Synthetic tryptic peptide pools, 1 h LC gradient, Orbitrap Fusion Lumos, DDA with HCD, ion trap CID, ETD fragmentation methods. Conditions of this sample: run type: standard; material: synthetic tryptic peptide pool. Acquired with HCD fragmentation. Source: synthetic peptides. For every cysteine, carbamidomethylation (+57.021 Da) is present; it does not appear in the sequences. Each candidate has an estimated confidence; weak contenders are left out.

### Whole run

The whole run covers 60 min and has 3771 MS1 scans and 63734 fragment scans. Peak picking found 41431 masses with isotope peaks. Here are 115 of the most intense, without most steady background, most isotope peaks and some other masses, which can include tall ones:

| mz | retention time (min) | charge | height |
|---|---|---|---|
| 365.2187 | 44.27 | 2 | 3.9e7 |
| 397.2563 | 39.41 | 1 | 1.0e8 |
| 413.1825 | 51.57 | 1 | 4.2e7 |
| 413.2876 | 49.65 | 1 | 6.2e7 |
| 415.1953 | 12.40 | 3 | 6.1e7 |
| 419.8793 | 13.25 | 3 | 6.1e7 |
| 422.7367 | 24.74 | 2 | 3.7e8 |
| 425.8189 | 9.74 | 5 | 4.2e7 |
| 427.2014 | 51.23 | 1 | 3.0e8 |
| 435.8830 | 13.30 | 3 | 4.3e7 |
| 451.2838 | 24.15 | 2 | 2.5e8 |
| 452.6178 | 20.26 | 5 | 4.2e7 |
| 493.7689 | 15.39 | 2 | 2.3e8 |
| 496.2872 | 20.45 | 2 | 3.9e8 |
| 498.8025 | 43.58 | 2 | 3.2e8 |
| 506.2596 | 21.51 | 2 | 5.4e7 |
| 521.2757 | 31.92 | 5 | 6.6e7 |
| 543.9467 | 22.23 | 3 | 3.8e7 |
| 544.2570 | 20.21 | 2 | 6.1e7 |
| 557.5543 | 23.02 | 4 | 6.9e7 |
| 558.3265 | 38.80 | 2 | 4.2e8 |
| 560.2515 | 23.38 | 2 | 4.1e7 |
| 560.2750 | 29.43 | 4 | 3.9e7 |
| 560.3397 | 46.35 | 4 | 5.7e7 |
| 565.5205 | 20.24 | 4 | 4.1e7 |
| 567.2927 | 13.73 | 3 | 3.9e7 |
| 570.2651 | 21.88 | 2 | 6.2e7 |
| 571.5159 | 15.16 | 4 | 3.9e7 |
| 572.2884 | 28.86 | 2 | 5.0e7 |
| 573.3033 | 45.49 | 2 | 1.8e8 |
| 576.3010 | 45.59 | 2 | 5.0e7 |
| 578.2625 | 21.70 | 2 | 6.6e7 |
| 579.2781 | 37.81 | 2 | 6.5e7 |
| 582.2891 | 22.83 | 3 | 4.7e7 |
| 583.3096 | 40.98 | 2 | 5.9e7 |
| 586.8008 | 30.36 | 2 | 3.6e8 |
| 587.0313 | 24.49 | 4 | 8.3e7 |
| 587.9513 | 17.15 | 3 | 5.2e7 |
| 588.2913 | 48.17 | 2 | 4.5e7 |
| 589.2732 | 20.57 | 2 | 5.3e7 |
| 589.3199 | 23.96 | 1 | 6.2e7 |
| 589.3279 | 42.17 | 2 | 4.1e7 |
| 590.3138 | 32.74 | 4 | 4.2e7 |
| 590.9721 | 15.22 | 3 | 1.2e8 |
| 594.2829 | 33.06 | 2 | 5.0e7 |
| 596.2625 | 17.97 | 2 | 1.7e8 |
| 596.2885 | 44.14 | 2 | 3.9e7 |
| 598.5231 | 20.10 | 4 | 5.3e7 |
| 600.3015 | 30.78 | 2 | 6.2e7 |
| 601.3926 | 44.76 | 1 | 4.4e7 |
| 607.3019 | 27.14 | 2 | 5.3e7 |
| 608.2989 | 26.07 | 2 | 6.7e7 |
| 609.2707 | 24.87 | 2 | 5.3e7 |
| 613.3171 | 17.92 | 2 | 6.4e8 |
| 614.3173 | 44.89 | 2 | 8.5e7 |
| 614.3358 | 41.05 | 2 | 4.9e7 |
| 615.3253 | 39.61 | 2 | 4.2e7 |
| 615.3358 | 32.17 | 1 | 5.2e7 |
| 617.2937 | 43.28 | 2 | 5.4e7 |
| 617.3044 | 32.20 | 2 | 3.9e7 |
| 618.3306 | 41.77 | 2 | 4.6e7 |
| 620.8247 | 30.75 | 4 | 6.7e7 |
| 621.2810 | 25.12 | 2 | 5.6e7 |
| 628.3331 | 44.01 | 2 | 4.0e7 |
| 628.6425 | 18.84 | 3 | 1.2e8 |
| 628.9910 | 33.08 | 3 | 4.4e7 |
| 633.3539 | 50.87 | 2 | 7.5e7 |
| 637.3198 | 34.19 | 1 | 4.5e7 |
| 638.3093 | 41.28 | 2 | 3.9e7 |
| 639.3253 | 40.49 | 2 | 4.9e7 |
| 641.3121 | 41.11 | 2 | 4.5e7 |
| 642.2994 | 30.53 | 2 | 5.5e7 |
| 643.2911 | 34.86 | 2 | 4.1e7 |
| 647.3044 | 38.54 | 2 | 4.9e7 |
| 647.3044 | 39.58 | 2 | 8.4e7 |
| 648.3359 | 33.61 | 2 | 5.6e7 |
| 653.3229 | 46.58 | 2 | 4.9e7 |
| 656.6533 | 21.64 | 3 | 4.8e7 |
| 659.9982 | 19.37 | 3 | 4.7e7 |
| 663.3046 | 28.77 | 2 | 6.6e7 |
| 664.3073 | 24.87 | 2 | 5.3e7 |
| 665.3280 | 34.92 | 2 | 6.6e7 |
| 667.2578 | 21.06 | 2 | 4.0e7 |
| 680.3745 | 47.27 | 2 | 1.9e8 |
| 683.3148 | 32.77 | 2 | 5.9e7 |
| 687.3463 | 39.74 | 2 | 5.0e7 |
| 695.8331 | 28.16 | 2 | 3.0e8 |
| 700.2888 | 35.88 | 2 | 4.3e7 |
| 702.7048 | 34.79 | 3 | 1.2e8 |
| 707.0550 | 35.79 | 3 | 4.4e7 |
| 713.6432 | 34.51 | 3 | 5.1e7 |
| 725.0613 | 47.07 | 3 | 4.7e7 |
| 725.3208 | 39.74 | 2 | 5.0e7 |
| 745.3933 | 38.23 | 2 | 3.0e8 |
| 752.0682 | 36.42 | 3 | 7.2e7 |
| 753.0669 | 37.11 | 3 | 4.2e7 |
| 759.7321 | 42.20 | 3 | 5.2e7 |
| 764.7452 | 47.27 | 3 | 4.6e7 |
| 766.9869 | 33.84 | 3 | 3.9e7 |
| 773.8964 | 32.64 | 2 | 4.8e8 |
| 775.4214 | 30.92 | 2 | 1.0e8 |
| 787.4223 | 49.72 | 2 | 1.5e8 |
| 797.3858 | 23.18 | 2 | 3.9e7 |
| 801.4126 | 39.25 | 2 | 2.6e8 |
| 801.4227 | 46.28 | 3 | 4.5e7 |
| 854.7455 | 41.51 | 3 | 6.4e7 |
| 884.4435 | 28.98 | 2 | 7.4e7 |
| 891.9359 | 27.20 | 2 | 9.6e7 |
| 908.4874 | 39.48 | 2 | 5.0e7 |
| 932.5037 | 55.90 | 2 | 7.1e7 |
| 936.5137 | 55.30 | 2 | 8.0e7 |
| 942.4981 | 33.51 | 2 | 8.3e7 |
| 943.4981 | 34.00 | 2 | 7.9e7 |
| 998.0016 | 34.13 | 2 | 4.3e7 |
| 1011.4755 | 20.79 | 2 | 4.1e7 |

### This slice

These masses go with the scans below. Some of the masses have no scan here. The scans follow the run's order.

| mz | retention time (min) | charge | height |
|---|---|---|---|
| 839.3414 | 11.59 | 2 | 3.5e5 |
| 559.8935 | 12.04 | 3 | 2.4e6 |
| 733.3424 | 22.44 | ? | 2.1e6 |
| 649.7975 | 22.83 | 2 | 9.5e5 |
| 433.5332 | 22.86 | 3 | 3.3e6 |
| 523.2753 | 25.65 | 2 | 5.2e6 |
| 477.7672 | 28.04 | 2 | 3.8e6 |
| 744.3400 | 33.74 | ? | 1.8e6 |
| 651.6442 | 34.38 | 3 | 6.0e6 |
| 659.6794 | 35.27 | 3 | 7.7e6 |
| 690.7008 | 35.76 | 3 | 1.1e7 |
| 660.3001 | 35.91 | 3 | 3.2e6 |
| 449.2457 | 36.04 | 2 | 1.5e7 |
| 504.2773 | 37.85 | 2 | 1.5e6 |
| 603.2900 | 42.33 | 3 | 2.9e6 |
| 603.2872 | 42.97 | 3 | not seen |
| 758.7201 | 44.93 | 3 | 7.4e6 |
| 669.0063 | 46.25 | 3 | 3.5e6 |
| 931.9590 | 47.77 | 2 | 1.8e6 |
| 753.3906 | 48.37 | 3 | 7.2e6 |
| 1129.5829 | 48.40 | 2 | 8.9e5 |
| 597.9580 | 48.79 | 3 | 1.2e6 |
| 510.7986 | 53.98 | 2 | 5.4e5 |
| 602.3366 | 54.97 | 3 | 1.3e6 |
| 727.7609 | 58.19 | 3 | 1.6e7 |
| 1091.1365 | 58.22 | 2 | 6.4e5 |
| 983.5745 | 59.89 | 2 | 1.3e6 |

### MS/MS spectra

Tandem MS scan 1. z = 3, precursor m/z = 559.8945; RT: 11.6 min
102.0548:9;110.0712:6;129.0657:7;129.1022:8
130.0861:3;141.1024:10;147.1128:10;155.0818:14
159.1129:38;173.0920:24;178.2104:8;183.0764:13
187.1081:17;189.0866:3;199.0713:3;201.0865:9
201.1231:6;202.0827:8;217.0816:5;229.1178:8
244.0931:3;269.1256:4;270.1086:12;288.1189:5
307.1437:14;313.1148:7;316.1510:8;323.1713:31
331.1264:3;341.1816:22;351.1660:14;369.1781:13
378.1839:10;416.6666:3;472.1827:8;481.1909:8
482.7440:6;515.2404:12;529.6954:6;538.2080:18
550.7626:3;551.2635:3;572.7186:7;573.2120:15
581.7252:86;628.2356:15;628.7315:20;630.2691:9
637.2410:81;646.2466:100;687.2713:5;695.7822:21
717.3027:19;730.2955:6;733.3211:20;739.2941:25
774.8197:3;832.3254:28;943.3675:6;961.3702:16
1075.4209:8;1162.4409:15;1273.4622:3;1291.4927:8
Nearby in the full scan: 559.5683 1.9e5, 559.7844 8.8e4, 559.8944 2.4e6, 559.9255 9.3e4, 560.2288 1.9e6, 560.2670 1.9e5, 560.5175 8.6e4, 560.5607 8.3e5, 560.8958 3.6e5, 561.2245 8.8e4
Suggested sequence: EASVESNEDSDHACK, 99%
What each peak is:
ion	m/z
y1	147.1128
y2	307.1437
y3	378.1839
y4	515.2404
y5	630.2691
y7	832.3254
y7(2+)	416.6666
y8(2+)	481.1909
y9	1075.4209
y9(2+)	538.2080
y10	1162.4409
y10(2+)	581.7252
y11	1291.4927
y11(2+)	646.2466
y12(2+)	695.7822
y13(2+)	739.2941
y14(2+)	774.8197
b2	201.0865
b3	288.1189
b7	717.3027
b9	961.3702
y1-H2O	129.1022
y1-NH3	130.0861
y8-H2O(2+)	472.1827
y9-NH3(2+)	529.6954
y10-H2O(2+)	572.7186
y10-NH3(2+)	573.2120
y11-H2O	1273.4622
y11-H2O(2+)	637.2410
y12-NH3(2+)	687.2713
y13-H2O(2+)	730.2955
b2-H2O	183.0764
b3-H2O	270.1086
b4-H2O	369.1781
b9-H2O	943.3675
a1	102.0548
a2	173.0920
internal SV-CO	159.1129
internal SV	187.1081
internal ES-CO	189.0866
internal ES-H2O	199.0713
internal VE-CO	201.1231
internal SN	202.0827
internal ES	217.0816
internal VE	229.1178
internal NE	244.0931
internal ESN-H2O	313.1148
internal SVE	316.1510
internal ESN	331.1264
imm H	110.0712

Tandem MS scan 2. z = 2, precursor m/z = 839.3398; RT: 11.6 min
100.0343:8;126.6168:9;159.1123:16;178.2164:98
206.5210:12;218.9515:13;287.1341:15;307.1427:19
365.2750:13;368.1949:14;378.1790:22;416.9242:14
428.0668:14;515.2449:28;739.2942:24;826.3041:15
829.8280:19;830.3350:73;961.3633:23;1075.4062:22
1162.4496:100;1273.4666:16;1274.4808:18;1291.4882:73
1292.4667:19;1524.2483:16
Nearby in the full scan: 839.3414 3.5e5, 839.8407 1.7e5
Same neutral mass as scan 1, in a different charge state and at about the same time. The peaks in common include scan 1's b9, y2, y3, y4, y9, y10, y11 and y13(2+).
Suggested sequence: EASVESNEDSDHACK, 99%
What each peak is:
ion	m/z
y2	307.1427
y3	378.1790
y4	515.2449
y9	1075.4062
y10	1162.4496
y11	1291.4882
y13(2+)	739.2942
b9	961.3633
y11-H2O	1273.4666
y11-NH3	1274.4808
precursor-H2O(2+)	830.3350

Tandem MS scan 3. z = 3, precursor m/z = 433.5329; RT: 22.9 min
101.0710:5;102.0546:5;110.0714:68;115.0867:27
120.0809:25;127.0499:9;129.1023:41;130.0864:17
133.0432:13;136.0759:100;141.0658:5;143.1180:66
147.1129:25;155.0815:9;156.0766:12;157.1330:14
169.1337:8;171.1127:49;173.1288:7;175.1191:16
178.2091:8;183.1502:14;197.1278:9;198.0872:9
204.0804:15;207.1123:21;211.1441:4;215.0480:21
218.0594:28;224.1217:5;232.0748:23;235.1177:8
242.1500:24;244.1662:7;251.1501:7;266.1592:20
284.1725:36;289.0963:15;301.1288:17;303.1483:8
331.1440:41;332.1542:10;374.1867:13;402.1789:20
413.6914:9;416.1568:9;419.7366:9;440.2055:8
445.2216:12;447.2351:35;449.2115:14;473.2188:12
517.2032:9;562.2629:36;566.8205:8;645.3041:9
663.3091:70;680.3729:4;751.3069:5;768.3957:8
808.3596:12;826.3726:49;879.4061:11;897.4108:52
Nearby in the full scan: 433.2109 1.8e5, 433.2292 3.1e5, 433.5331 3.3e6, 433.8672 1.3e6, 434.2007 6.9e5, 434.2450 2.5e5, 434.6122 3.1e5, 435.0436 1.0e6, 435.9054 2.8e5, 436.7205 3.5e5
Suggested sequence: ACGLAYTDYHK, 99%
What each peak is:
ion	m/z
y1	147.1129
y2	284.1725
y3	447.2351
y3(2+)	224.1217
y4	562.2629
y5	663.3091
y6	826.3726
y6(2+)	413.6914
y7	897.4108
y7(2+)	449.2115
b2	232.0748
b3	289.0963
b4	402.1789
b5	473.2188
y1-H2O	129.1023
y1-NH3	130.0864
y2-H2O	266.1592
y5-H2O	645.3041
y6-H2O	808.3596
y7-H2O	879.4061
y7-H2O(2+)	440.2055
a2	204.0804
a4	374.1867
a5	445.2216
internal GL-CO	143.1180
internal GL	171.1127
internal CG	218.0594
internal GLA	242.1500
internal YH	301.1288
internal CGL	331.1440
internal DYH	416.1568
internal TDYH	517.2032
imm H	110.0714
imm C(cam)	133.0432
imm Y	136.0759

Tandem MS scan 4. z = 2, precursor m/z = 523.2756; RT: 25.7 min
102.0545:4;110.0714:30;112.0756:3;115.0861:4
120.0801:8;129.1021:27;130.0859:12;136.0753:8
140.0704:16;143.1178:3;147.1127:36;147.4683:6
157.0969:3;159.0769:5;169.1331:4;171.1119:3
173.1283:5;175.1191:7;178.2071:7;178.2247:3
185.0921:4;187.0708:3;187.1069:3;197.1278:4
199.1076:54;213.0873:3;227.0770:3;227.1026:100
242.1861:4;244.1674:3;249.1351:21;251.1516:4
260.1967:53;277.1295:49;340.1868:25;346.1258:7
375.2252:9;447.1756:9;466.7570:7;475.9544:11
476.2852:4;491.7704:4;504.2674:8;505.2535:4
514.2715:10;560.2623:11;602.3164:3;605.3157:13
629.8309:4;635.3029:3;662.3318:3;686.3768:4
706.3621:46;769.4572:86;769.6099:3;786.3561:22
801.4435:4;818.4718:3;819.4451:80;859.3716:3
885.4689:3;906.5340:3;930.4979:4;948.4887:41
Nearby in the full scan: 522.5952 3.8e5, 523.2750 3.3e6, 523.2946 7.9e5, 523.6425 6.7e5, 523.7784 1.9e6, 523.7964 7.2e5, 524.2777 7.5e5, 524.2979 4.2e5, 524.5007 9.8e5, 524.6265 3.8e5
Suggested sequence: PEITTEDIK, 99%
What each peak is:
ion	m/z
y1	147.1127
y2	260.1967
y3	375.2252
y4	504.2674
y5	605.3157
y6	706.3621
y7	819.4451
y8	948.4887
b2	227.1026
b3	340.1868
b7	786.3561
y1-H2O	129.1021
y1-NH3	130.0859
y2-H2O	242.1861
a2	199.1076
precursor-H2O(2+)	514.2715
internal TED	346.1258
internal TTED	447.1756
imm E	102.0545

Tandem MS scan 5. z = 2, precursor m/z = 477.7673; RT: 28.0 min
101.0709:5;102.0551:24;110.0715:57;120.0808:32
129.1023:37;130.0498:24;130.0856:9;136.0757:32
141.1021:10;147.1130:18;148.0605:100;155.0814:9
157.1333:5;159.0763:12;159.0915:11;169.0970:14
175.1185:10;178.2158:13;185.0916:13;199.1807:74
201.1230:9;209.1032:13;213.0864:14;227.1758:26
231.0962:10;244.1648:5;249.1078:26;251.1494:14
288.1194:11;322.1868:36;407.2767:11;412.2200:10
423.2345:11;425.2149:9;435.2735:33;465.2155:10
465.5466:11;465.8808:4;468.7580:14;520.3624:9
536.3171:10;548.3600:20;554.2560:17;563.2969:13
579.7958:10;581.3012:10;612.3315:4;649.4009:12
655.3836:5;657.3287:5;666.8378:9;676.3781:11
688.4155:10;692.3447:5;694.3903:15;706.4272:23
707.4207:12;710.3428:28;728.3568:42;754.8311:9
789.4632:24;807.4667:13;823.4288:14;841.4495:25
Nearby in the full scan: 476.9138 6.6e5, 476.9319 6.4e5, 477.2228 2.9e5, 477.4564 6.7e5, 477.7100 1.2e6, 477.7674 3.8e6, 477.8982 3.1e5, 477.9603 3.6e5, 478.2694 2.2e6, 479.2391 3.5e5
Suggested sequence: ILAHLTGTE, 99%
What each peak is:
ion	m/z
y1	148.0605
y2	249.1078
y6	657.3287
y7	728.3568
y8	841.4495
b2	227.1758
b4	435.2735
b5	548.3600
b6	649.4009
b7	706.4272
b8	807.4667
y1-H2O	130.0498
y2-H2O	231.0962
y3-H2O	288.1194
y7-H2O	710.3428
y8-H2O	823.4288
y8-H2O(2+)	412.2200
b7-H2O	688.4155
b8-H2O	789.4632
a2	199.1807
a4	407.2767
a5	520.3624
precursor-H2O(2+)	468.7580
internal TG	159.0763
internal AH	209.1032
internal HL	251.1494
internal LAH	322.1868
internal AHLT	423.2345
imm E	102.0551
imm H	110.0715
b7+i	707.4207

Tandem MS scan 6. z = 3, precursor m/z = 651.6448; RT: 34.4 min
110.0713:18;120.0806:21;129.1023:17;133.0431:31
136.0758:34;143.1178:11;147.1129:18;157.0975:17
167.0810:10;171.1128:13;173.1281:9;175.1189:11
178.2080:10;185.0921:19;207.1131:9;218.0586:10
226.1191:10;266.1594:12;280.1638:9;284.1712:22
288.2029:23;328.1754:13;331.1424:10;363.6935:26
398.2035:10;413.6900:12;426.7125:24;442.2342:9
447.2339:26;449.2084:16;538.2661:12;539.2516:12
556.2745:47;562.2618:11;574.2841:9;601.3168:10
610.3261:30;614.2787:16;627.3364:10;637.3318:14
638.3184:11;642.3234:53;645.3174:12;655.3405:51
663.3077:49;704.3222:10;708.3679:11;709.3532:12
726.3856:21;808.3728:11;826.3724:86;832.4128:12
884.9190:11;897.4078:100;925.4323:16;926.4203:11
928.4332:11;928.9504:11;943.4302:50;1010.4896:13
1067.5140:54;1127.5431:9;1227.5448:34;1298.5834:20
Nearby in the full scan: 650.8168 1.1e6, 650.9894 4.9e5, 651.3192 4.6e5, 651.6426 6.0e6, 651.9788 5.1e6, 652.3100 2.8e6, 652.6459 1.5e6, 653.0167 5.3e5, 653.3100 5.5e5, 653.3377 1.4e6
Relative to scan 3, this peptide measures about 654.34 Da heavier. Shared peaks include scan 3's y2, y3, y4, y5, y6, y6(2+), y7 and y7(2+). Moved by the same mass: scan 3's b3 to 943.4302 (b10 here), b5 to 1127.5431 (b12 here).
Suggested sequence: PSLGSNVACGLAYTDYHK, 99%
What each peak is:
ion	m/z
y1	147.1129
y2	284.1712
y3	447.2339
y4	562.2618
y5	663.3077
y6	826.3724
y6(2+)	413.6900
y7	897.4078
y7(2+)	449.2084
y8	1010.4896
y9	1067.5140
y10	1227.5448
y10(2+)	614.2787
y11	1298.5834
y16(2+)	884.9190
y17(2+)	928.4332
b2	185.0921
b5	442.2342
b6	556.2745
b7	655.3405
b10	943.4302
b12	1127.5431
y1-H2O	129.1023
y2-H2O	266.1594
b2-H2O	167.0810
b3-H2O	280.1638
b6-H2O	538.2661
b7-H2O	637.3318
b7-NH3	638.3184
b8-H2O	708.3679
b8-NH3	709.3532
a2	157.0975
a7	627.3364
internal LG-CO	143.1178
internal LG	171.1128
internal CG	218.0586
internal VAC	331.1424
imm H	110.0713
imm C(cam)	133.0431
imm Y	136.0758
y17(2+)+i	928.9504

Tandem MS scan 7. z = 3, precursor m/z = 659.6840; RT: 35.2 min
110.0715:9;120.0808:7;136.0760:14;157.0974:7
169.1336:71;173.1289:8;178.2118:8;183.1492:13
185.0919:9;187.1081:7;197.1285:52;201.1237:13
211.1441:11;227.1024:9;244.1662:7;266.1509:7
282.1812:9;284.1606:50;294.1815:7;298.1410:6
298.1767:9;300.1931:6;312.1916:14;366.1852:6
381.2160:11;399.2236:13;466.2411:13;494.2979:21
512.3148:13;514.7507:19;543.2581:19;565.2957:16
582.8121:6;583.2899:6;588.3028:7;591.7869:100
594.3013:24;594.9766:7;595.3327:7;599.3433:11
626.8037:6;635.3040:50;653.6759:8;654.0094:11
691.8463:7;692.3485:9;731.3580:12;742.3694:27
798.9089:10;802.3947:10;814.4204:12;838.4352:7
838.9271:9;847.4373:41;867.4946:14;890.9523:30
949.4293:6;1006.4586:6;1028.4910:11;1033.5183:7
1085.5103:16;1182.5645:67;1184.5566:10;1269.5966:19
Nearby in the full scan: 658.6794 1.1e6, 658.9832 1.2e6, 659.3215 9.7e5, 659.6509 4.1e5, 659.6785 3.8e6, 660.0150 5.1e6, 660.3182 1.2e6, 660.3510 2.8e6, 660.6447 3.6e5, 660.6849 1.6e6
Suggested sequence: PVSPLTLSPGPEAHQGFSR, 90%
What each peak is:
ion	m/z
y4	466.2411
y5	594.3013
y6	731.3580
y6(2+)	366.1852
y7	802.3947
y9	1028.4910
y9(2+)	514.7507
y10	1085.5103
y10(2+)	543.2581
y11	1182.5645
y11(2+)	591.7869
y12	1269.5966
y12(2+)	635.3040
y13(2+)	691.8463
y14(2+)	742.3694
y15(2+)	798.9089
y16(2+)	847.4373
y16(3+)	565.2957
y17(2+)	890.9523
b2	197.1285
b3	284.1606
b4	381.2160
b5	494.2979
y16-H2O(2+)	838.4352
y16-NH3(2+)	838.9271
b3-H2O	266.1509
a2	169.1336
precursor-H2O(3+)	653.6759
precursor-NH3(3+)	654.0094
internal SP-CO	157.0974
internal LS-CO	173.1289
internal PL-CO	183.1492
internal SP	185.0919
internal VS	187.1081
internal LS	201.1237
internal PL	211.1441
internal PE	227.1024
internal PLT-H2O	294.1815
internal PEA	298.1410
internal SPL	298.1767
internal PLT	312.1916
internal SPLT	399.2236
internal PLTLS	512.3148
imm H	110.0715
imm F	120.0808
y13(2+)+i	692.3485

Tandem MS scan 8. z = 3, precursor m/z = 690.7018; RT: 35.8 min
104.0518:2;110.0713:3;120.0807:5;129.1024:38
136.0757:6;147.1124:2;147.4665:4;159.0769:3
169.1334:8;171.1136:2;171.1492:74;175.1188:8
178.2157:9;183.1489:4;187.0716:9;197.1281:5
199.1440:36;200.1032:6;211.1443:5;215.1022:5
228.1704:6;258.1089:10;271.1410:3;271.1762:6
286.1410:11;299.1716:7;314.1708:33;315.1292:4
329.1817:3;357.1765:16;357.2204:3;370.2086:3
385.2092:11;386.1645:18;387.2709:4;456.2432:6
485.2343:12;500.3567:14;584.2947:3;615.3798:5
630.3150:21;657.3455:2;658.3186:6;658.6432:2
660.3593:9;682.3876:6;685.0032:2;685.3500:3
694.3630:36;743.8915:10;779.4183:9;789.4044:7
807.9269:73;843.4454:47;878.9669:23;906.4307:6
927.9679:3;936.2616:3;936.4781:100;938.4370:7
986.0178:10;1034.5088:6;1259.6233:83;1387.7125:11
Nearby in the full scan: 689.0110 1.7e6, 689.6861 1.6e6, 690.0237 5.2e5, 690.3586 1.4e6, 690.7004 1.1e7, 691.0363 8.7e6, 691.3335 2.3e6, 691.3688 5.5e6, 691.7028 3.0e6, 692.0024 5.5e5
Suggested sequence: VVDAAGAVKPQCCVDIVIR, 99%
What each peak is:
ion	m/z
y1	175.1188
y3	387.2709
y4	500.3567
y5	615.3798
y8	1034.5088
y10	1259.6233
y10(2+)	630.3150
y11	1387.7125
y11(2+)	694.3630
y12(2+)	743.8915
y13(2+)	779.4183
y14(2+)	807.9269
y15(2+)	843.4454
y16(2+)	878.9669
y17(2+)	936.4781
y18(2+)	986.0178
b2	199.1440
b3	314.1708
b4	385.2092
b5	456.2432
b7	584.2947
y2-NH3	271.1762
y11-H2O(2+)	685.3500
y17-NH3(2+)	927.9679
a2	171.1492
internal DA-CO	159.0769
internal AV	171.1136
internal DA	187.0716
internal AAG	200.1032
internal VD	215.1022
internal VK	228.1704
internal DAA	258.1089
internal AAGA	271.1410
internal VDA	286.1410
internal AGAV	299.1716
internal DAAG	315.1292
internal VDAA	357.1765

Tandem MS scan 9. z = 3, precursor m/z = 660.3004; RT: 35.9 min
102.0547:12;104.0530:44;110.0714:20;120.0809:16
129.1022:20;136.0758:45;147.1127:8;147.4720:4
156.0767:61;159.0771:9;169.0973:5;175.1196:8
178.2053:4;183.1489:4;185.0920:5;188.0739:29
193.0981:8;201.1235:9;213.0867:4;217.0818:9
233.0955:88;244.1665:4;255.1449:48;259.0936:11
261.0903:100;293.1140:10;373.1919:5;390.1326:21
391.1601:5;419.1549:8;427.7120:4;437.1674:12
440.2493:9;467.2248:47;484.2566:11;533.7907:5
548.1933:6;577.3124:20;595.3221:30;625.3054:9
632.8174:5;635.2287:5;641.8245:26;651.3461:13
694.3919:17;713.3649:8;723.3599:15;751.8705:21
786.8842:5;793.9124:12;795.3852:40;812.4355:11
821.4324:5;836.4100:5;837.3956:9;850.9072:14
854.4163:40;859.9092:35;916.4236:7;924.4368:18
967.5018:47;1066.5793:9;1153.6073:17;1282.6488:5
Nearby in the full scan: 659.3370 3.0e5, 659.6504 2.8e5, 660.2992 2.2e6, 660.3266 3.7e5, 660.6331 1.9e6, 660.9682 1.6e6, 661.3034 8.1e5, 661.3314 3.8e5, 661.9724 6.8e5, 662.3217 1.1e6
Suggested sequence: MEESGYESVLCVKPDVH, 99%
What each peak is:
ion	m/z
y1	156.0767
y2	255.1449
y4	467.2248
y5	595.3221
y6	694.3919
y7	854.4163
y7(2+)	427.7120
y8	967.5018
y8(2+)	484.2566
y9	1066.5793
y9(2+)	533.7907
y10	1153.6073
y10(2+)	577.3124
y11	1282.6488
y11(2+)	641.8245
y12(2+)	723.3599
y13(2+)	751.8705
y14(2+)	795.3852
y15(2+)	859.9092
y16(2+)	924.4368
b2	261.0903
b3	390.1326
y7-H2O	836.4100
y7-NH3	837.3956
y11-H2O(2+)	632.8174
y14-NH3(2+)	786.8842
y15-H2O(2+)	850.9072
a2	233.0955
internal PD-CO	185.0920
internal PD	213.0867
internal ES	217.0818
internal EE	259.0936
internal YE	293.1140
internal VLC	373.1919
internal ESGY	437.1674
internal VKPD	440.2493
imm E	102.0547
imm M	104.0530
imm H	110.0714
imm Y	136.0758

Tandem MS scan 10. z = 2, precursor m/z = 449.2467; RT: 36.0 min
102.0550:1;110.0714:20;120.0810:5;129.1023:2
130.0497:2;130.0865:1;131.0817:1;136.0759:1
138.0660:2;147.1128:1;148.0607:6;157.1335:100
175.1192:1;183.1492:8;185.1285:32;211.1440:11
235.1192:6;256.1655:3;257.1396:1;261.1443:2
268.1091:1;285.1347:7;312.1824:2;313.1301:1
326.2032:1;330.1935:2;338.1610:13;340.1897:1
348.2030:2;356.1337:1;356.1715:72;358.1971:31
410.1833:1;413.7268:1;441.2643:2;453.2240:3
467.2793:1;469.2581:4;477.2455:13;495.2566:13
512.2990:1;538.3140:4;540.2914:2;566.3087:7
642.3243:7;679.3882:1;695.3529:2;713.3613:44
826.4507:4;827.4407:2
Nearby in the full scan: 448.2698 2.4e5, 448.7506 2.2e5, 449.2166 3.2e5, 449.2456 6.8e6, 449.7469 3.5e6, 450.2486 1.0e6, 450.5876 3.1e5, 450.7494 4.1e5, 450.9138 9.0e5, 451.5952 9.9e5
Suggested sequence: ALAFHPIE, 99%
What each peak is:
ion	m/z
y1	148.0607
y2	261.1443
y3	358.1971
y4	495.2566
y5	642.3243
y6	713.3613
y7	826.4507
y7(2+)	413.7268
b2	185.1285
b3	256.1655
b5	540.2914
y1-H2O	130.0497
y3-H2O	340.1897
y4-H2O	477.2455
y6-H2O	695.3529
a2	157.1335
a5	512.2990
internal PI-CO	183.1492
internal PI	211.1440
internal HP	235.1192
internal FH-CO	257.1396
internal FH	285.1347
internal HPI	348.2030
internal AFH	356.1715
internal AFHP	453.2240
internal LAFH	469.2581
imm E	102.0550
imm H	110.0714
imm F	120.0810
y7+i	827.4407

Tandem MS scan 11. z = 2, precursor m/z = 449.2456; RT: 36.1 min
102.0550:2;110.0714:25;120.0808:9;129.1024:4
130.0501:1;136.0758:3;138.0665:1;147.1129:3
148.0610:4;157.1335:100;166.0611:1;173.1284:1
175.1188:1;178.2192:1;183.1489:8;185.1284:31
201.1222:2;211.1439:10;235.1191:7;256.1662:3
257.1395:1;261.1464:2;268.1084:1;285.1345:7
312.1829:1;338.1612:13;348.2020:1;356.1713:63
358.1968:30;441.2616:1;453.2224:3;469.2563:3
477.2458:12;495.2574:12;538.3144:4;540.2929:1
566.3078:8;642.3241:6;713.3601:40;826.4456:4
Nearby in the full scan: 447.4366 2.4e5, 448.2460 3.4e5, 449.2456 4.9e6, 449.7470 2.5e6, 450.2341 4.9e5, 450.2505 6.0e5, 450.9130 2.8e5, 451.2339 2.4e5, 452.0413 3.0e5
Same precursor as scan 10 and at about the same time. Shared peaks include that scan's b5, y1, y2, y3, y4, y5, y6 and y7.
Suggested sequence: ALAFHPIE, 99%
What each peak is:
ion	m/z
y1	148.0610
y2	261.1464
y3	358.1968
y4	495.2574
y5	642.3241
y6	713.3601
y7	826.4456
b2	185.1284
b3	256.1662
b5	540.2929
y1-H2O	130.0501
y4-H2O	477.2458
a2	157.1335
internal PI-CO	183.1489
internal PI	211.1439
internal HP	235.1191
internal FH-CO	257.1395
internal FH	285.1345
internal HPI	348.2020
internal AFH	356.1713
internal AFHP	453.2224
internal LAFH	469.2563
imm E	102.0550
imm H	110.0714
imm F	120.0808

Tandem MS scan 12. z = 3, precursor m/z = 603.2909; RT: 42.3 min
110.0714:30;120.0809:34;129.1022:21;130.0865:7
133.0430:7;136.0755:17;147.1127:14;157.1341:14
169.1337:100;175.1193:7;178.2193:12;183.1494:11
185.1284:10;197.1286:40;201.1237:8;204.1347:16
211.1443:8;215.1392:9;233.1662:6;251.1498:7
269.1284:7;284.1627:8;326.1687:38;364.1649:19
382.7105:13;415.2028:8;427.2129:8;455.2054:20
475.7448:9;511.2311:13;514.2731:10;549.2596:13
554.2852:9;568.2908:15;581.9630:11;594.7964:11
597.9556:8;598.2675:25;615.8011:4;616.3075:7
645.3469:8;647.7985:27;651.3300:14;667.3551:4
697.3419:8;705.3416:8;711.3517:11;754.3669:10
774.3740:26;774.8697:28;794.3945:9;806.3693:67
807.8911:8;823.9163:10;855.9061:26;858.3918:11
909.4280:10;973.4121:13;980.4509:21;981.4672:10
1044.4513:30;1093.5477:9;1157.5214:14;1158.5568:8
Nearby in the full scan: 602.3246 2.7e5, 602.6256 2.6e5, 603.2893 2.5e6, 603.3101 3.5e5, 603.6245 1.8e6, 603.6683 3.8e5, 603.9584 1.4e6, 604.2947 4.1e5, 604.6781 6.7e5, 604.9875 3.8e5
Suggested sequence: PVSMVHLADM(+15.99)LSFCGK, 99%
What each peak is:
ion	m/z
y1	147.1127
y2	204.1347
y3	364.1649
y4	511.2311
y5	598.2675
y6	711.3517
y7	858.3918
y8	973.4121
y9	1044.4513
y10	1157.5214
y11(2+)	647.7985
y12(2+)	697.3419
y14(2+)	806.3693
y15(2+)	855.9061
b2	197.1286
b3	284.1627
b4	415.2028
b5	514.2731
b6	651.3300
b6(2+)	326.1687
b7(2+)	382.7105
b9(2+)	475.7448
b10(2+)	549.2596
y1-H2O	129.1022
y1-NH3	130.0865
y7-CH4SO	794.3945
y8-CH4SO	909.4280
y9-CH4SO	980.4509
y10-CH4SO	1093.5477
y11-CH4SO(2+)	615.8011
y14-CH4SO(2+)	774.3740
y15-CH4SO(2+)	823.9163
a2	169.1337
precursor-CH4SO(3+)	581.9630
internal LA-CO	157.1341
internal LA	185.1284
internal LS	201.1237
internal HL	251.1498
internal SMVH	455.2054
imm H	110.0714
imm F	120.0809
imm C(cam)	133.0430
y14-CH4SO(2+)+i	774.8697
y9-CH4SO+i	981.4672

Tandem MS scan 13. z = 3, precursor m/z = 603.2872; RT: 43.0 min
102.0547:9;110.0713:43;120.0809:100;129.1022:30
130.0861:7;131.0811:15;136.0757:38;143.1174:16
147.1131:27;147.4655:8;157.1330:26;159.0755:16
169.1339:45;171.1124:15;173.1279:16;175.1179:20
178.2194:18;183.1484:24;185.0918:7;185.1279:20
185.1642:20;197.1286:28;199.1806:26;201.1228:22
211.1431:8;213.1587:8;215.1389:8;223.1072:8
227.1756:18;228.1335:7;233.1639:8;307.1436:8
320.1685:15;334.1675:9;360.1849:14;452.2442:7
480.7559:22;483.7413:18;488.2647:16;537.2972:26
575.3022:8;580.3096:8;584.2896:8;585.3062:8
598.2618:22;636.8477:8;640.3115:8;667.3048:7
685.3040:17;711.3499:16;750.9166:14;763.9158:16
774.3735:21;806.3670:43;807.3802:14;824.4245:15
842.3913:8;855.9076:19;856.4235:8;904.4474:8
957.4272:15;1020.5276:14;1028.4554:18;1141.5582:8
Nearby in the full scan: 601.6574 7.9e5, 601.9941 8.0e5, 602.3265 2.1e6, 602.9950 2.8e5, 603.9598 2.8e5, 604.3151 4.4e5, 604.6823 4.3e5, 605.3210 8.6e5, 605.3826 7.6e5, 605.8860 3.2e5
Same precursor as scan 12. A modification may sit on another residue here, which would move the fragments between the two sites. Shared peaks include that scan's b2, y1, y5, y6, y14(2+) and y15(2+).
Suggested sequence: PVSM(+15.99)VHLADMLSFCGK, 90%
What each peak is:
ion	m/z
y1	147.1131
y5	598.2618
y6	711.3499
y7	842.3913
y8	957.4272
y9	1028.4554
y14(2+)	806.3670
y15(2+)	855.9076
b2	197.1286
b6(2+)	334.1675
b9(2+)	483.7413
y1-H2O	129.1022
y1-NH3	130.0861
y14-CH4SO(2+)	774.3735
b12-H2O(2+)	640.3115
a2	169.1339
imm H	110.0713
imm F	120.0809
y15(2+)+i	856.4235

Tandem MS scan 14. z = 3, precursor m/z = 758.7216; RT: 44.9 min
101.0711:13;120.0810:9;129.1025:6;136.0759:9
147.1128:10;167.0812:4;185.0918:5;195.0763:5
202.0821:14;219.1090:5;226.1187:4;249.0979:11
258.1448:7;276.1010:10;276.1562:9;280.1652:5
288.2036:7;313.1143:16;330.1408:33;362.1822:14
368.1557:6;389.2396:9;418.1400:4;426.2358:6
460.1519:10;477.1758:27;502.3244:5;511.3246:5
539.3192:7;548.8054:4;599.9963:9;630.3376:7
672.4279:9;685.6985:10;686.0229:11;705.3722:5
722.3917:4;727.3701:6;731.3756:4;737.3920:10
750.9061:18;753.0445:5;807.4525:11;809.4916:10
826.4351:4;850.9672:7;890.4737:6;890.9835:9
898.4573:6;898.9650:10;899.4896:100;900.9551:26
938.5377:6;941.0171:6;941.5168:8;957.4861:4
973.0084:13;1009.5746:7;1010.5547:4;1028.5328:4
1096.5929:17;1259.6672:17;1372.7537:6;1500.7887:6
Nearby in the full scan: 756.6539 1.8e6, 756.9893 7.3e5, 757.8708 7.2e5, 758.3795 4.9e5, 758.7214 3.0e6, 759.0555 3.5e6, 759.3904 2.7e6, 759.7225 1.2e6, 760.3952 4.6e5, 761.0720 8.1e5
Suggested sequence: SNQM(+15.99)PSLGALYSAEHGLLLEK, 99%
What each peak is:
ion	m/z
y1	147.1128
y2	276.1562
y3	389.2396
y4	502.3244
y6	672.4279
y7	809.4916
y8	938.5377
y9	1009.5746
y10	1096.5929
y10(2+)	548.8054
y11	1259.6672
y11(2+)	630.3376
y12	1372.7537
y13(2+)	722.3917
y14	1500.7887
y14(2+)	750.9061
y15(2+)	807.4525
y16(2+)	850.9672
y17(2+)	899.4896
y18(2+)	973.0084
b2	202.0821
b3	330.1408
b4	477.1758
y1-H2O	129.1025
y2-H2O	258.1448
y17-H2O(2+)	890.4737
y17-NH3(2+)	890.9835
y18-CH4SO(2+)	941.0171
y19-NH3(2+)	1028.5328
b3-NH3	313.1143
b4-NH3	460.1519
precursor-CH4SO(3+)	737.3920
precursor-NH3(3+)	753.0445
internal PS-H2O	167.0812
internal PS	185.0918
internal QM(+15.99)	276.1010
internal PSLGA	426.2358
internal PSLGAL	539.3192
imm Q	101.0711
imm Y	136.0759
y18-CH4SO(2+)+i	941.5168

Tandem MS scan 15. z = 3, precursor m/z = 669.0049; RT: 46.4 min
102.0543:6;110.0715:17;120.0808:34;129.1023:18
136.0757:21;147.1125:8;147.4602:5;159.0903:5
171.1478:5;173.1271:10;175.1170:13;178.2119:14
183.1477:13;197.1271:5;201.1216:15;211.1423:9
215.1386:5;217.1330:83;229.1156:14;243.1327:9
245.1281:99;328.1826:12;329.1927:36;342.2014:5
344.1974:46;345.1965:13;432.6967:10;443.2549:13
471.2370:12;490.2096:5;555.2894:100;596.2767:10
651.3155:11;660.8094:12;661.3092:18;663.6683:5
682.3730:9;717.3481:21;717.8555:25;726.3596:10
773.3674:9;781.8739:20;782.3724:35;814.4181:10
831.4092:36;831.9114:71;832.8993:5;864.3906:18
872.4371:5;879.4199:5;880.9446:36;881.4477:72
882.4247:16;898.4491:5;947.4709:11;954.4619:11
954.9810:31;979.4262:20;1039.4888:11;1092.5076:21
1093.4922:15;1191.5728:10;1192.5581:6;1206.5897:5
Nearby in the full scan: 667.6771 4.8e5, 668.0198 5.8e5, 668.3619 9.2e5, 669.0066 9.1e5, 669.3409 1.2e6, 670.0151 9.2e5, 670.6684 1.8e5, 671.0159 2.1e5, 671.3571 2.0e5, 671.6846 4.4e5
Suggested sequence: PFVVELEVLDGHDPEPGR, 99%
What each peak is:
ion	m/z
y1	175.1170
y3	329.1927
y5	555.2894
y8	864.3906
y8(2+)	432.6967
y9	979.4262
y9(2+)	490.2096
y10	1092.5076
y11	1191.5728
y11(2+)	596.2767
y12(2+)	660.8094
y13(2+)	717.3481
y14(2+)	781.8739
y15(2+)	831.4092
y16(2+)	880.9446
y17(2+)	954.4619
b2	245.1281
b3	344.1974
b4	443.2549
b7	814.4181
y14-NH3(2+)	773.3674
y16-NH3(2+)	872.4371
a2	217.1330
internal VE-CO	201.1216
internal EL-CO	215.1386
internal VE	229.1156
internal EL	243.1327
internal VVE	328.1826
internal VEL	342.2014
internal VELE	471.2370
imm E	102.0543
imm H	110.0715
imm F	120.0808
b3+i	345.1965
y12(2+)+i	661.3092
y13(2+)+i	717.8555
y14(2+)+i	782.3724
y15(2+)+i	831.9114
y16(2+)+i	881.4477
y11+i	1192.5581

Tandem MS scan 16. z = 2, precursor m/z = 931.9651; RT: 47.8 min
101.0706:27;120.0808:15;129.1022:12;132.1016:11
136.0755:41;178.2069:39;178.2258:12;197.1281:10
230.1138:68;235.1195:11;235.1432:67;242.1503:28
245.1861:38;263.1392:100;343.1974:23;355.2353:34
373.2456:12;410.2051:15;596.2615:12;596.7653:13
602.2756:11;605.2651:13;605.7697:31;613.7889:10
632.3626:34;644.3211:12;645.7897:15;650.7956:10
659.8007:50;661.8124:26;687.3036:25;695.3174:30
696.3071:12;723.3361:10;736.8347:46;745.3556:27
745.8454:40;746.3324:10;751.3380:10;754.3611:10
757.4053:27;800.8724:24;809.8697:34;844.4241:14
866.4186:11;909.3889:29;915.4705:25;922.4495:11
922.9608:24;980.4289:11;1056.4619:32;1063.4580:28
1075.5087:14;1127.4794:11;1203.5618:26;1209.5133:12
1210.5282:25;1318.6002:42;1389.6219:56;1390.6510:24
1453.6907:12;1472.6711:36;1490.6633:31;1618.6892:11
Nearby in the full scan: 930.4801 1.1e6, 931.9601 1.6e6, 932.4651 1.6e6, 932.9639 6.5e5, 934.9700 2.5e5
Suggested sequence: VYFPHLSACQDATQLL, 90%
What each peak is:
ion	m/z
y1	132.1016
y2	245.1861
y3	373.2456
y13	1453.6907
y14(2+)	800.8724
b2	263.1392
b3	410.2051
b5	644.3211
b6	757.4053
b7	844.4241
b8	915.4705
b9	1075.5087
b10	1203.5618
b10(2+)	602.2756
b11	1318.6002
b11(2+)	659.8007
b12	1389.6219
b12(2+)	695.3174
b13	1490.6633
b13(2+)	745.8454
b14(2+)	809.8697
b15(2+)	866.4186
y3-H2O	355.2353
b11-H2O(2+)	650.7956
b13-H2O	1472.6711
b13-H2O(2+)	736.8347
a2	235.1432
precursor-H2O(2+)	922.9608
internal TQ	230.1138
internal PH	235.1195
internal QL	242.1503
internal TQL	343.1974
imm Q	101.0706
imm F	120.0808
imm Y	136.0755

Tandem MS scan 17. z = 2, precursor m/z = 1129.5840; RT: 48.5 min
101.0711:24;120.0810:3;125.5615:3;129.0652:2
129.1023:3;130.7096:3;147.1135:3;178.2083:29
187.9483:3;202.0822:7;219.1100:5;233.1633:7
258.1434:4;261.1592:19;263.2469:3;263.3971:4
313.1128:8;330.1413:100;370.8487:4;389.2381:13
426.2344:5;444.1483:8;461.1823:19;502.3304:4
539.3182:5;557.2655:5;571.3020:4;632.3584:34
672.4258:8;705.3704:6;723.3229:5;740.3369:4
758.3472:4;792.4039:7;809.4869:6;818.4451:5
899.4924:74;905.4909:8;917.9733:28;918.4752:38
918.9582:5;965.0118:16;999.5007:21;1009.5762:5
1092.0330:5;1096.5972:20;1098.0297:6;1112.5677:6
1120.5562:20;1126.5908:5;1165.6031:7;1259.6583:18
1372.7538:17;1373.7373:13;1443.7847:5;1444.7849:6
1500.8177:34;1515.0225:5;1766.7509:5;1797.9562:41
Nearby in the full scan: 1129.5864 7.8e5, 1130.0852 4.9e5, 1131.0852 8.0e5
Compared with scan 14, this peptide measures about 15.99 Da lighter. Recurring here: scan 14's y6, y7, y9, y10, y11, y12, y14 and y17(2+). Shifted by that mass, divided by the ion's charge: scan 14's b4 to 461.1823, y18(2+) to 965.0118.
Suggested sequence: SNQMPSLGALYSAEHGLLLEK, 99%
What each peak is:
ion	m/z
y1	147.1135
y3	389.2381
y4	502.3304
y6	672.4258
y7	809.4869
y9	1009.5762
y10	1096.5972
y11	1259.6583
y12	1372.7538
y13	1443.7847
y14	1500.8177
y17	1797.9562
y17(2+)	899.4924
y18(2+)	965.0118
b2	202.0822
b3	330.1413
b4	461.1823
b7	758.3472
b10	999.5007
y1-H2O	129.1023
y2-H2O	258.1434
b3-NH3	313.1128
b4-NH3	444.1483
b7-H2O	740.3369
precursor-H2O(2+)	1120.5562
internal GA	129.0652
internal PSLGA	426.2344
internal PSLGAL	539.3182
imm Q	101.0711
y12+i	1373.7373
y13+i	1444.7849

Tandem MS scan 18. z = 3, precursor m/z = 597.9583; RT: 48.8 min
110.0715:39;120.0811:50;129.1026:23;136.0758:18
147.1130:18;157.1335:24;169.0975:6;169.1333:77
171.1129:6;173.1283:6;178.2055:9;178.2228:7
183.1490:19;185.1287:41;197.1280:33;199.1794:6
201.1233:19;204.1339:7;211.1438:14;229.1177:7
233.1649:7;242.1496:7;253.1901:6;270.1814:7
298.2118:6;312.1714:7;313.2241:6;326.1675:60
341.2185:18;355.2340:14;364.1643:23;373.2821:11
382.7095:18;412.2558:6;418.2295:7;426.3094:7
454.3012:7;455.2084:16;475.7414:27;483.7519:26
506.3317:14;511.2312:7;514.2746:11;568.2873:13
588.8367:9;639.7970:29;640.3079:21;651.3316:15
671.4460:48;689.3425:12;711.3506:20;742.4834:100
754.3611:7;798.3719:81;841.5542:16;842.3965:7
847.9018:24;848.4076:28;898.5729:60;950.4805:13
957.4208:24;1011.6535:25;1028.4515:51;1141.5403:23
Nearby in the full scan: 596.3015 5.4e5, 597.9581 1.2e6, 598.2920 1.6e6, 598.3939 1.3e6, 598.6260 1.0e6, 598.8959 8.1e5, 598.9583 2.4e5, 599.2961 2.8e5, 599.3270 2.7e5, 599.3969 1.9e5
Against scan 13, the neutral mass is about 15.99 Da lighter. Recurring here: scan 13's b2, y1, y6, y7, y8 and y9. Moved by the same mass, divided by the ion's charge: that scan's b6(2+) to 326.1675, b9(2+) to 475.7414, y14(2+) to 798.3719, y15(2+) to 847.9018.
Suggested sequence: PVSMVHLADMLSFCGK, 99%
What each peak is:
ion	m/z
y1	147.1130
y2	204.1339
y3	364.1643
y4	511.2312
y6	711.3506
y7	842.3965
y8	957.4208
y9	1028.4515
y10	1141.5403
y11(2+)	639.7970
y12(2+)	689.3425
y14(2+)	798.3719
y15(2+)	847.9018
b2	197.1280
b5	514.2746
b6	651.3316
b6(2+)	326.1675
b7(2+)	382.7095
b8(2+)	418.2295
b9	950.4805
b9(2+)	475.7414
y1-H2O	129.1026
a2	169.1333
internal LA-CO	157.1335
internal LS-CO	173.1283
internal LA	185.1287
internal LS	201.1233
internal SMVH	455.2084
imm H	110.0715
imm F	120.0811
y11(2+)+i	640.3079
y15(2+)+i	848.4076

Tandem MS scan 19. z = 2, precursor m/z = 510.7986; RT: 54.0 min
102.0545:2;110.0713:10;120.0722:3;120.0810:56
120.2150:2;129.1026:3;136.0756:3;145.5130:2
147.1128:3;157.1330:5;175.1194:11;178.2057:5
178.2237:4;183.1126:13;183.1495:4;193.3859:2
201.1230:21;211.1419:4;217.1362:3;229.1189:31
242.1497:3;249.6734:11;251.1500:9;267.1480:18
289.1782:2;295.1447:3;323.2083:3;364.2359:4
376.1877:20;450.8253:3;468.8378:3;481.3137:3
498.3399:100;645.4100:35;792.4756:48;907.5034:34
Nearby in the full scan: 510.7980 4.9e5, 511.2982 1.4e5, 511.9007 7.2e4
Suggested sequence: LDFFPILR, 99%
What each peak is:
ion	m/z
y1	175.1194
y4	498.3399
y4(2+)	249.6734
y5	645.4100
y5(2+)	323.2083
y6	792.4756
y7	907.5034
b2	229.1189
b3	376.1877
y4-NH3	481.3137
a2	201.1230
internal PI-CO	183.1495
internal PI	211.1419
internal FF-CO	267.1480
internal FF	295.1447
imm F	120.0810

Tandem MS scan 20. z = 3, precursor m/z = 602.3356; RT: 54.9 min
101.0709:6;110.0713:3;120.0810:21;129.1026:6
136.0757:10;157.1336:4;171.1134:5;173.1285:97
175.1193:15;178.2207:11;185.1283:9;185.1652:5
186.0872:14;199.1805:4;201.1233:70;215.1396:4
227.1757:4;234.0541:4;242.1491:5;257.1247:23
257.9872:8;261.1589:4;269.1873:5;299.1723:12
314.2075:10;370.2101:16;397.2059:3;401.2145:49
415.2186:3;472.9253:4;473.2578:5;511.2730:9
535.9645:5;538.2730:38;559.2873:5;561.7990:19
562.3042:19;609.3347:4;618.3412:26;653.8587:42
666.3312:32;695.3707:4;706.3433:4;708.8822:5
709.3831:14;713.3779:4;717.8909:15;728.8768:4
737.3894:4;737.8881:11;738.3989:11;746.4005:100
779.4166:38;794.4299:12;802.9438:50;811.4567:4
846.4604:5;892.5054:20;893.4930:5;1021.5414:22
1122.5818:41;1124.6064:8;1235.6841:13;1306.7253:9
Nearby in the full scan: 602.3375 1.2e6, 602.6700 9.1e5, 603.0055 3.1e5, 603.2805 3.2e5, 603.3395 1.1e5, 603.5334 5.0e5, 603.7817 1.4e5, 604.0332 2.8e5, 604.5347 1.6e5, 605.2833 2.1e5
Suggested sequence: SLIGQALTEILQHPER, 99%
What each peak is:
ion	m/z
y1	175.1193
y3	401.2145
y4	538.2730
y5	666.3312
y6	779.4166
y7	892.5054
y8	1021.5414
y8(2+)	511.2730
y9	1122.5818
y9(2+)	561.7990
y10	1235.6841
y10(2+)	618.3412
y11(2+)	653.8587
y12(2+)	717.8909
y13(2+)	746.4005
y14(2+)	802.9438
b2	201.1233
b3	314.2075
y10-H2O(2+)	609.3347
y12-H2O(2+)	708.8822
y12-NH3(2+)	709.3831
y13-H2O(2+)	737.3894
y13-NH3(2+)	737.8881
y14-NH3(2+)	794.4299
a2	173.1285
internal AL-CO	157.1336
internal IG	171.1134
internal AL	185.1283
internal GQ	186.0872
internal LI-CO	199.1805
internal LT	215.1396
internal LI	227.1757
internal LQ	242.1491
internal GQA	257.1247
internal IGQ	299.1723
internal IGQA	370.2101
internal ALTE	415.2186
imm Q	101.0709
imm H	110.0713
y9(2+)+i	562.3042
y13-NH3(2+)+i	738.3989

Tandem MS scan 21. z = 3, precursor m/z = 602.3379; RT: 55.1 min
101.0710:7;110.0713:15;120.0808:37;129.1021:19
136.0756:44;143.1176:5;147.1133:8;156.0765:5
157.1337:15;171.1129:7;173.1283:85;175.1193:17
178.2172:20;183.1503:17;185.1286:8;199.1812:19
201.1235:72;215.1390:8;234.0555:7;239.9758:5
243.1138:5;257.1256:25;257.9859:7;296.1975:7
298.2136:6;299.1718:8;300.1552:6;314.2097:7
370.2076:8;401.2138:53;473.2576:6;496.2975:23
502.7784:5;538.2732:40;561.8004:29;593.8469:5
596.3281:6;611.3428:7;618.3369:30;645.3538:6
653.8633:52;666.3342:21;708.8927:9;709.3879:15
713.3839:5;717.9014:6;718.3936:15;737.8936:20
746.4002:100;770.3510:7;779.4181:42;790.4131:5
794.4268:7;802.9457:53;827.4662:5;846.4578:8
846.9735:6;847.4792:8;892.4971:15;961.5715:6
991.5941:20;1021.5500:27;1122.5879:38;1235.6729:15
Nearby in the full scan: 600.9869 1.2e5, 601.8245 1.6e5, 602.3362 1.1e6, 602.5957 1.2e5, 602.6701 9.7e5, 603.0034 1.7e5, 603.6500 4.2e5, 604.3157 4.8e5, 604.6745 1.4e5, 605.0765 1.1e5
Same precursor as scan 20 and at about the same time. Shared peaks include scan 20's y9, y9(2+), y10, y10(2+), y11(2+), y12(2+), y13(2+) and y14(2+).
Suggested sequence: SLIGQALTEILQHPER, 99%
What each peak is:
ion	m/z
y1	175.1193
y3	401.2138
y4	538.2732
y5	666.3342
y6	779.4181
y7	892.4971
y8	1021.5500
y9	1122.5879
y9(2+)	561.8004
y10	1235.6729
y10(2+)	618.3369
y11(2+)	653.8633
y12(2+)	717.9014
y13(2+)	746.4002
y14(2+)	802.9457
b2	201.1235
b3	314.2097
y11-NH3(2+)	645.3538
y12-H2O(2+)	708.8927
y12-NH3(2+)	709.3879
y13-NH3(2+)	737.8936
y14-NH3(2+)	794.4268
b3-H2O	296.1975
a2	173.1283
precursor-H2O(3+)	596.3281
internal IG-CO	143.1176
internal AL-CO	157.1337
internal IG	171.1129
internal AL	185.1286
internal LT	215.1390
internal GQA	257.1256
internal IGQ	299.1718
internal IGQA	370.2076
imm Q	101.0710
imm H	110.0713

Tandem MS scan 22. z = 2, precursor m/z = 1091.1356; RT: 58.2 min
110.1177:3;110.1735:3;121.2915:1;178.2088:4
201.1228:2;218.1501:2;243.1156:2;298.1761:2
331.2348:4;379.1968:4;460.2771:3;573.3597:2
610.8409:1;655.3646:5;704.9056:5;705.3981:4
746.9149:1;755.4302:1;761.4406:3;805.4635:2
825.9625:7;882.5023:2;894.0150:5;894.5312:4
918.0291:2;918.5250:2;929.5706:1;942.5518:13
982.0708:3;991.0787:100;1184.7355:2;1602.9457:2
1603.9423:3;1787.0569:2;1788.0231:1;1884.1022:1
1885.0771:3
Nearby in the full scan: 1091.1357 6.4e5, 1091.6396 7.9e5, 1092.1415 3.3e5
Suggested sequence: SLPPPSPAHLAALSVAVIELAK, 99%
What each peak is:
ion	m/z
y2	218.1501
y3	331.2348
y4	460.2771
y5	573.3597
y9	929.5706
y12	1184.7355
y16	1602.9457
y18	1787.0569
y18(2+)	894.0150
y19	1884.1022
y19(2+)	942.5518
y20(2+)	991.0787
b2	201.1228
b3	298.1761
b16(2+)	755.4302
y20-H2O(2+)	982.0708
internal PPPS	379.1968
y18(2+)+i	894.5312
y16+i	1603.9423

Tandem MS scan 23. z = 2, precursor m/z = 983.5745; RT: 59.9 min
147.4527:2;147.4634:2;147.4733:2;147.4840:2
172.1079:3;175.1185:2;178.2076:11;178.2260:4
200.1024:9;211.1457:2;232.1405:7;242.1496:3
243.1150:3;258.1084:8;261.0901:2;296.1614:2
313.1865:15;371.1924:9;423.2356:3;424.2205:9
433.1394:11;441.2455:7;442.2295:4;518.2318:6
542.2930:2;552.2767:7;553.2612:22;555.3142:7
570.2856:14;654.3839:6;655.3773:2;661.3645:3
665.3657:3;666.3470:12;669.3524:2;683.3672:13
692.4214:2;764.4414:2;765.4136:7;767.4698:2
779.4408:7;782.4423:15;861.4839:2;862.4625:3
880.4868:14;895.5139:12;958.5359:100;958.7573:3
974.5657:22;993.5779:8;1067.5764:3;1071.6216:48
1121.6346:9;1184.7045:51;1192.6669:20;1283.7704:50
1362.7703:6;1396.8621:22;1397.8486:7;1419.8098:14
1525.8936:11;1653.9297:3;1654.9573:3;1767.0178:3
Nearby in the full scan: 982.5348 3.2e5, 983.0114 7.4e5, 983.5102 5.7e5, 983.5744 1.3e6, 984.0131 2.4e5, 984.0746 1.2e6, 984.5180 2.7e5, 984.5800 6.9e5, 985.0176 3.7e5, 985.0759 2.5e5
Suggested sequence: QALQEIVILPSLRPELF, 99%
What each peak is:
ion	m/z
y5	661.3645
y7	861.4839
y8	958.5359
y9	1071.6216
y10	1184.7045
y11	1283.7704
y12	1396.8621
y13	1525.8936
y14	1653.9297
y15	1767.0178
b2	200.1024
b3	313.1865
b4	441.2455
b5	570.2856
b6	683.3672
b7	782.4423
b8	895.5139
b3-NH3	296.1614
b4-H2O	423.2356
b4-NH3	424.2205
b5-H2O	552.2767
b5-NH3	553.2612
b6-H2O	665.3657
b6-NH3	666.3470
b7-H2O	764.4414
b7-NH3	765.4136
a2	172.1079
a5	542.2930
a6	655.3773
precursor-H2O(2+)	974.5657
internal LP	211.1457
internal LQ	242.1496
internal QE	258.1084
internal LQE	371.1924
internal ALQE	442.2295
y12+i	1397.8486
y14+i	1654.9573

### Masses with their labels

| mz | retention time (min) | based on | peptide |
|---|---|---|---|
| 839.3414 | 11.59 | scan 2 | EASVESNEDSDHACK |
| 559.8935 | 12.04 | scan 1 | EASVESNEDSDHACK |
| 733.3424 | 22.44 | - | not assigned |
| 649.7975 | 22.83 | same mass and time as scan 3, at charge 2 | ACGLAYTDYHK |
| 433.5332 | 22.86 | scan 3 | ACGLAYTDYHK |
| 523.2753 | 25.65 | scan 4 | PEITTEDIK |
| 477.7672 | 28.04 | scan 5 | ILAHLTGTE |
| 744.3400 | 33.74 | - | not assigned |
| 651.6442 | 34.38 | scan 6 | PSLGSNVACGLAYTDYHK |
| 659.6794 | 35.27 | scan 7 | PVSPLTLSPGPEAHQGFSR |
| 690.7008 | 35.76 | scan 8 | VVDAAGAVKPQCCVDIVIR |
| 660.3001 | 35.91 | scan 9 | MEESGYESVLCVKPDVH |
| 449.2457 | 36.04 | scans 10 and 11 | ALAFHPIE |
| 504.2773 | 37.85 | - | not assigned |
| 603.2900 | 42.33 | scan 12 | PVSMVHLADM(+15.99)LSFCGK |
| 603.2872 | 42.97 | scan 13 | PVSM(+15.99)VHLADMLSFCGK |
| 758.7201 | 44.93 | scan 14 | SNQM(+15.99)PSLGALYSAEHGLLLEK |
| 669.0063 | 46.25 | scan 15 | PFVVELEVLDGHDPEPGR |
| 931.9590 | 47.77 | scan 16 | VYFPHLSACQDATQLL |
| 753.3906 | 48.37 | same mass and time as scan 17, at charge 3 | SNQMPSLGALYSAEHGLLLEK |
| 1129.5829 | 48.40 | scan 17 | SNQMPSLGALYSAEHGLLLEK |
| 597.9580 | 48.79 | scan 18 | PVSMVHLADMLSFCGK |
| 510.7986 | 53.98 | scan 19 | LDFFPILR |
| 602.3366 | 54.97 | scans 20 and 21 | SLIGQALTEILQHPER |
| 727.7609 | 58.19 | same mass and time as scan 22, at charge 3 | SLPPPSPAHLAALSVAVIELAK |
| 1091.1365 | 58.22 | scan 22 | SLPPPSPAHLAALSVAVIELAK |
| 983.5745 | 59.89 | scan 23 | QALQEIVILPSLRPELF |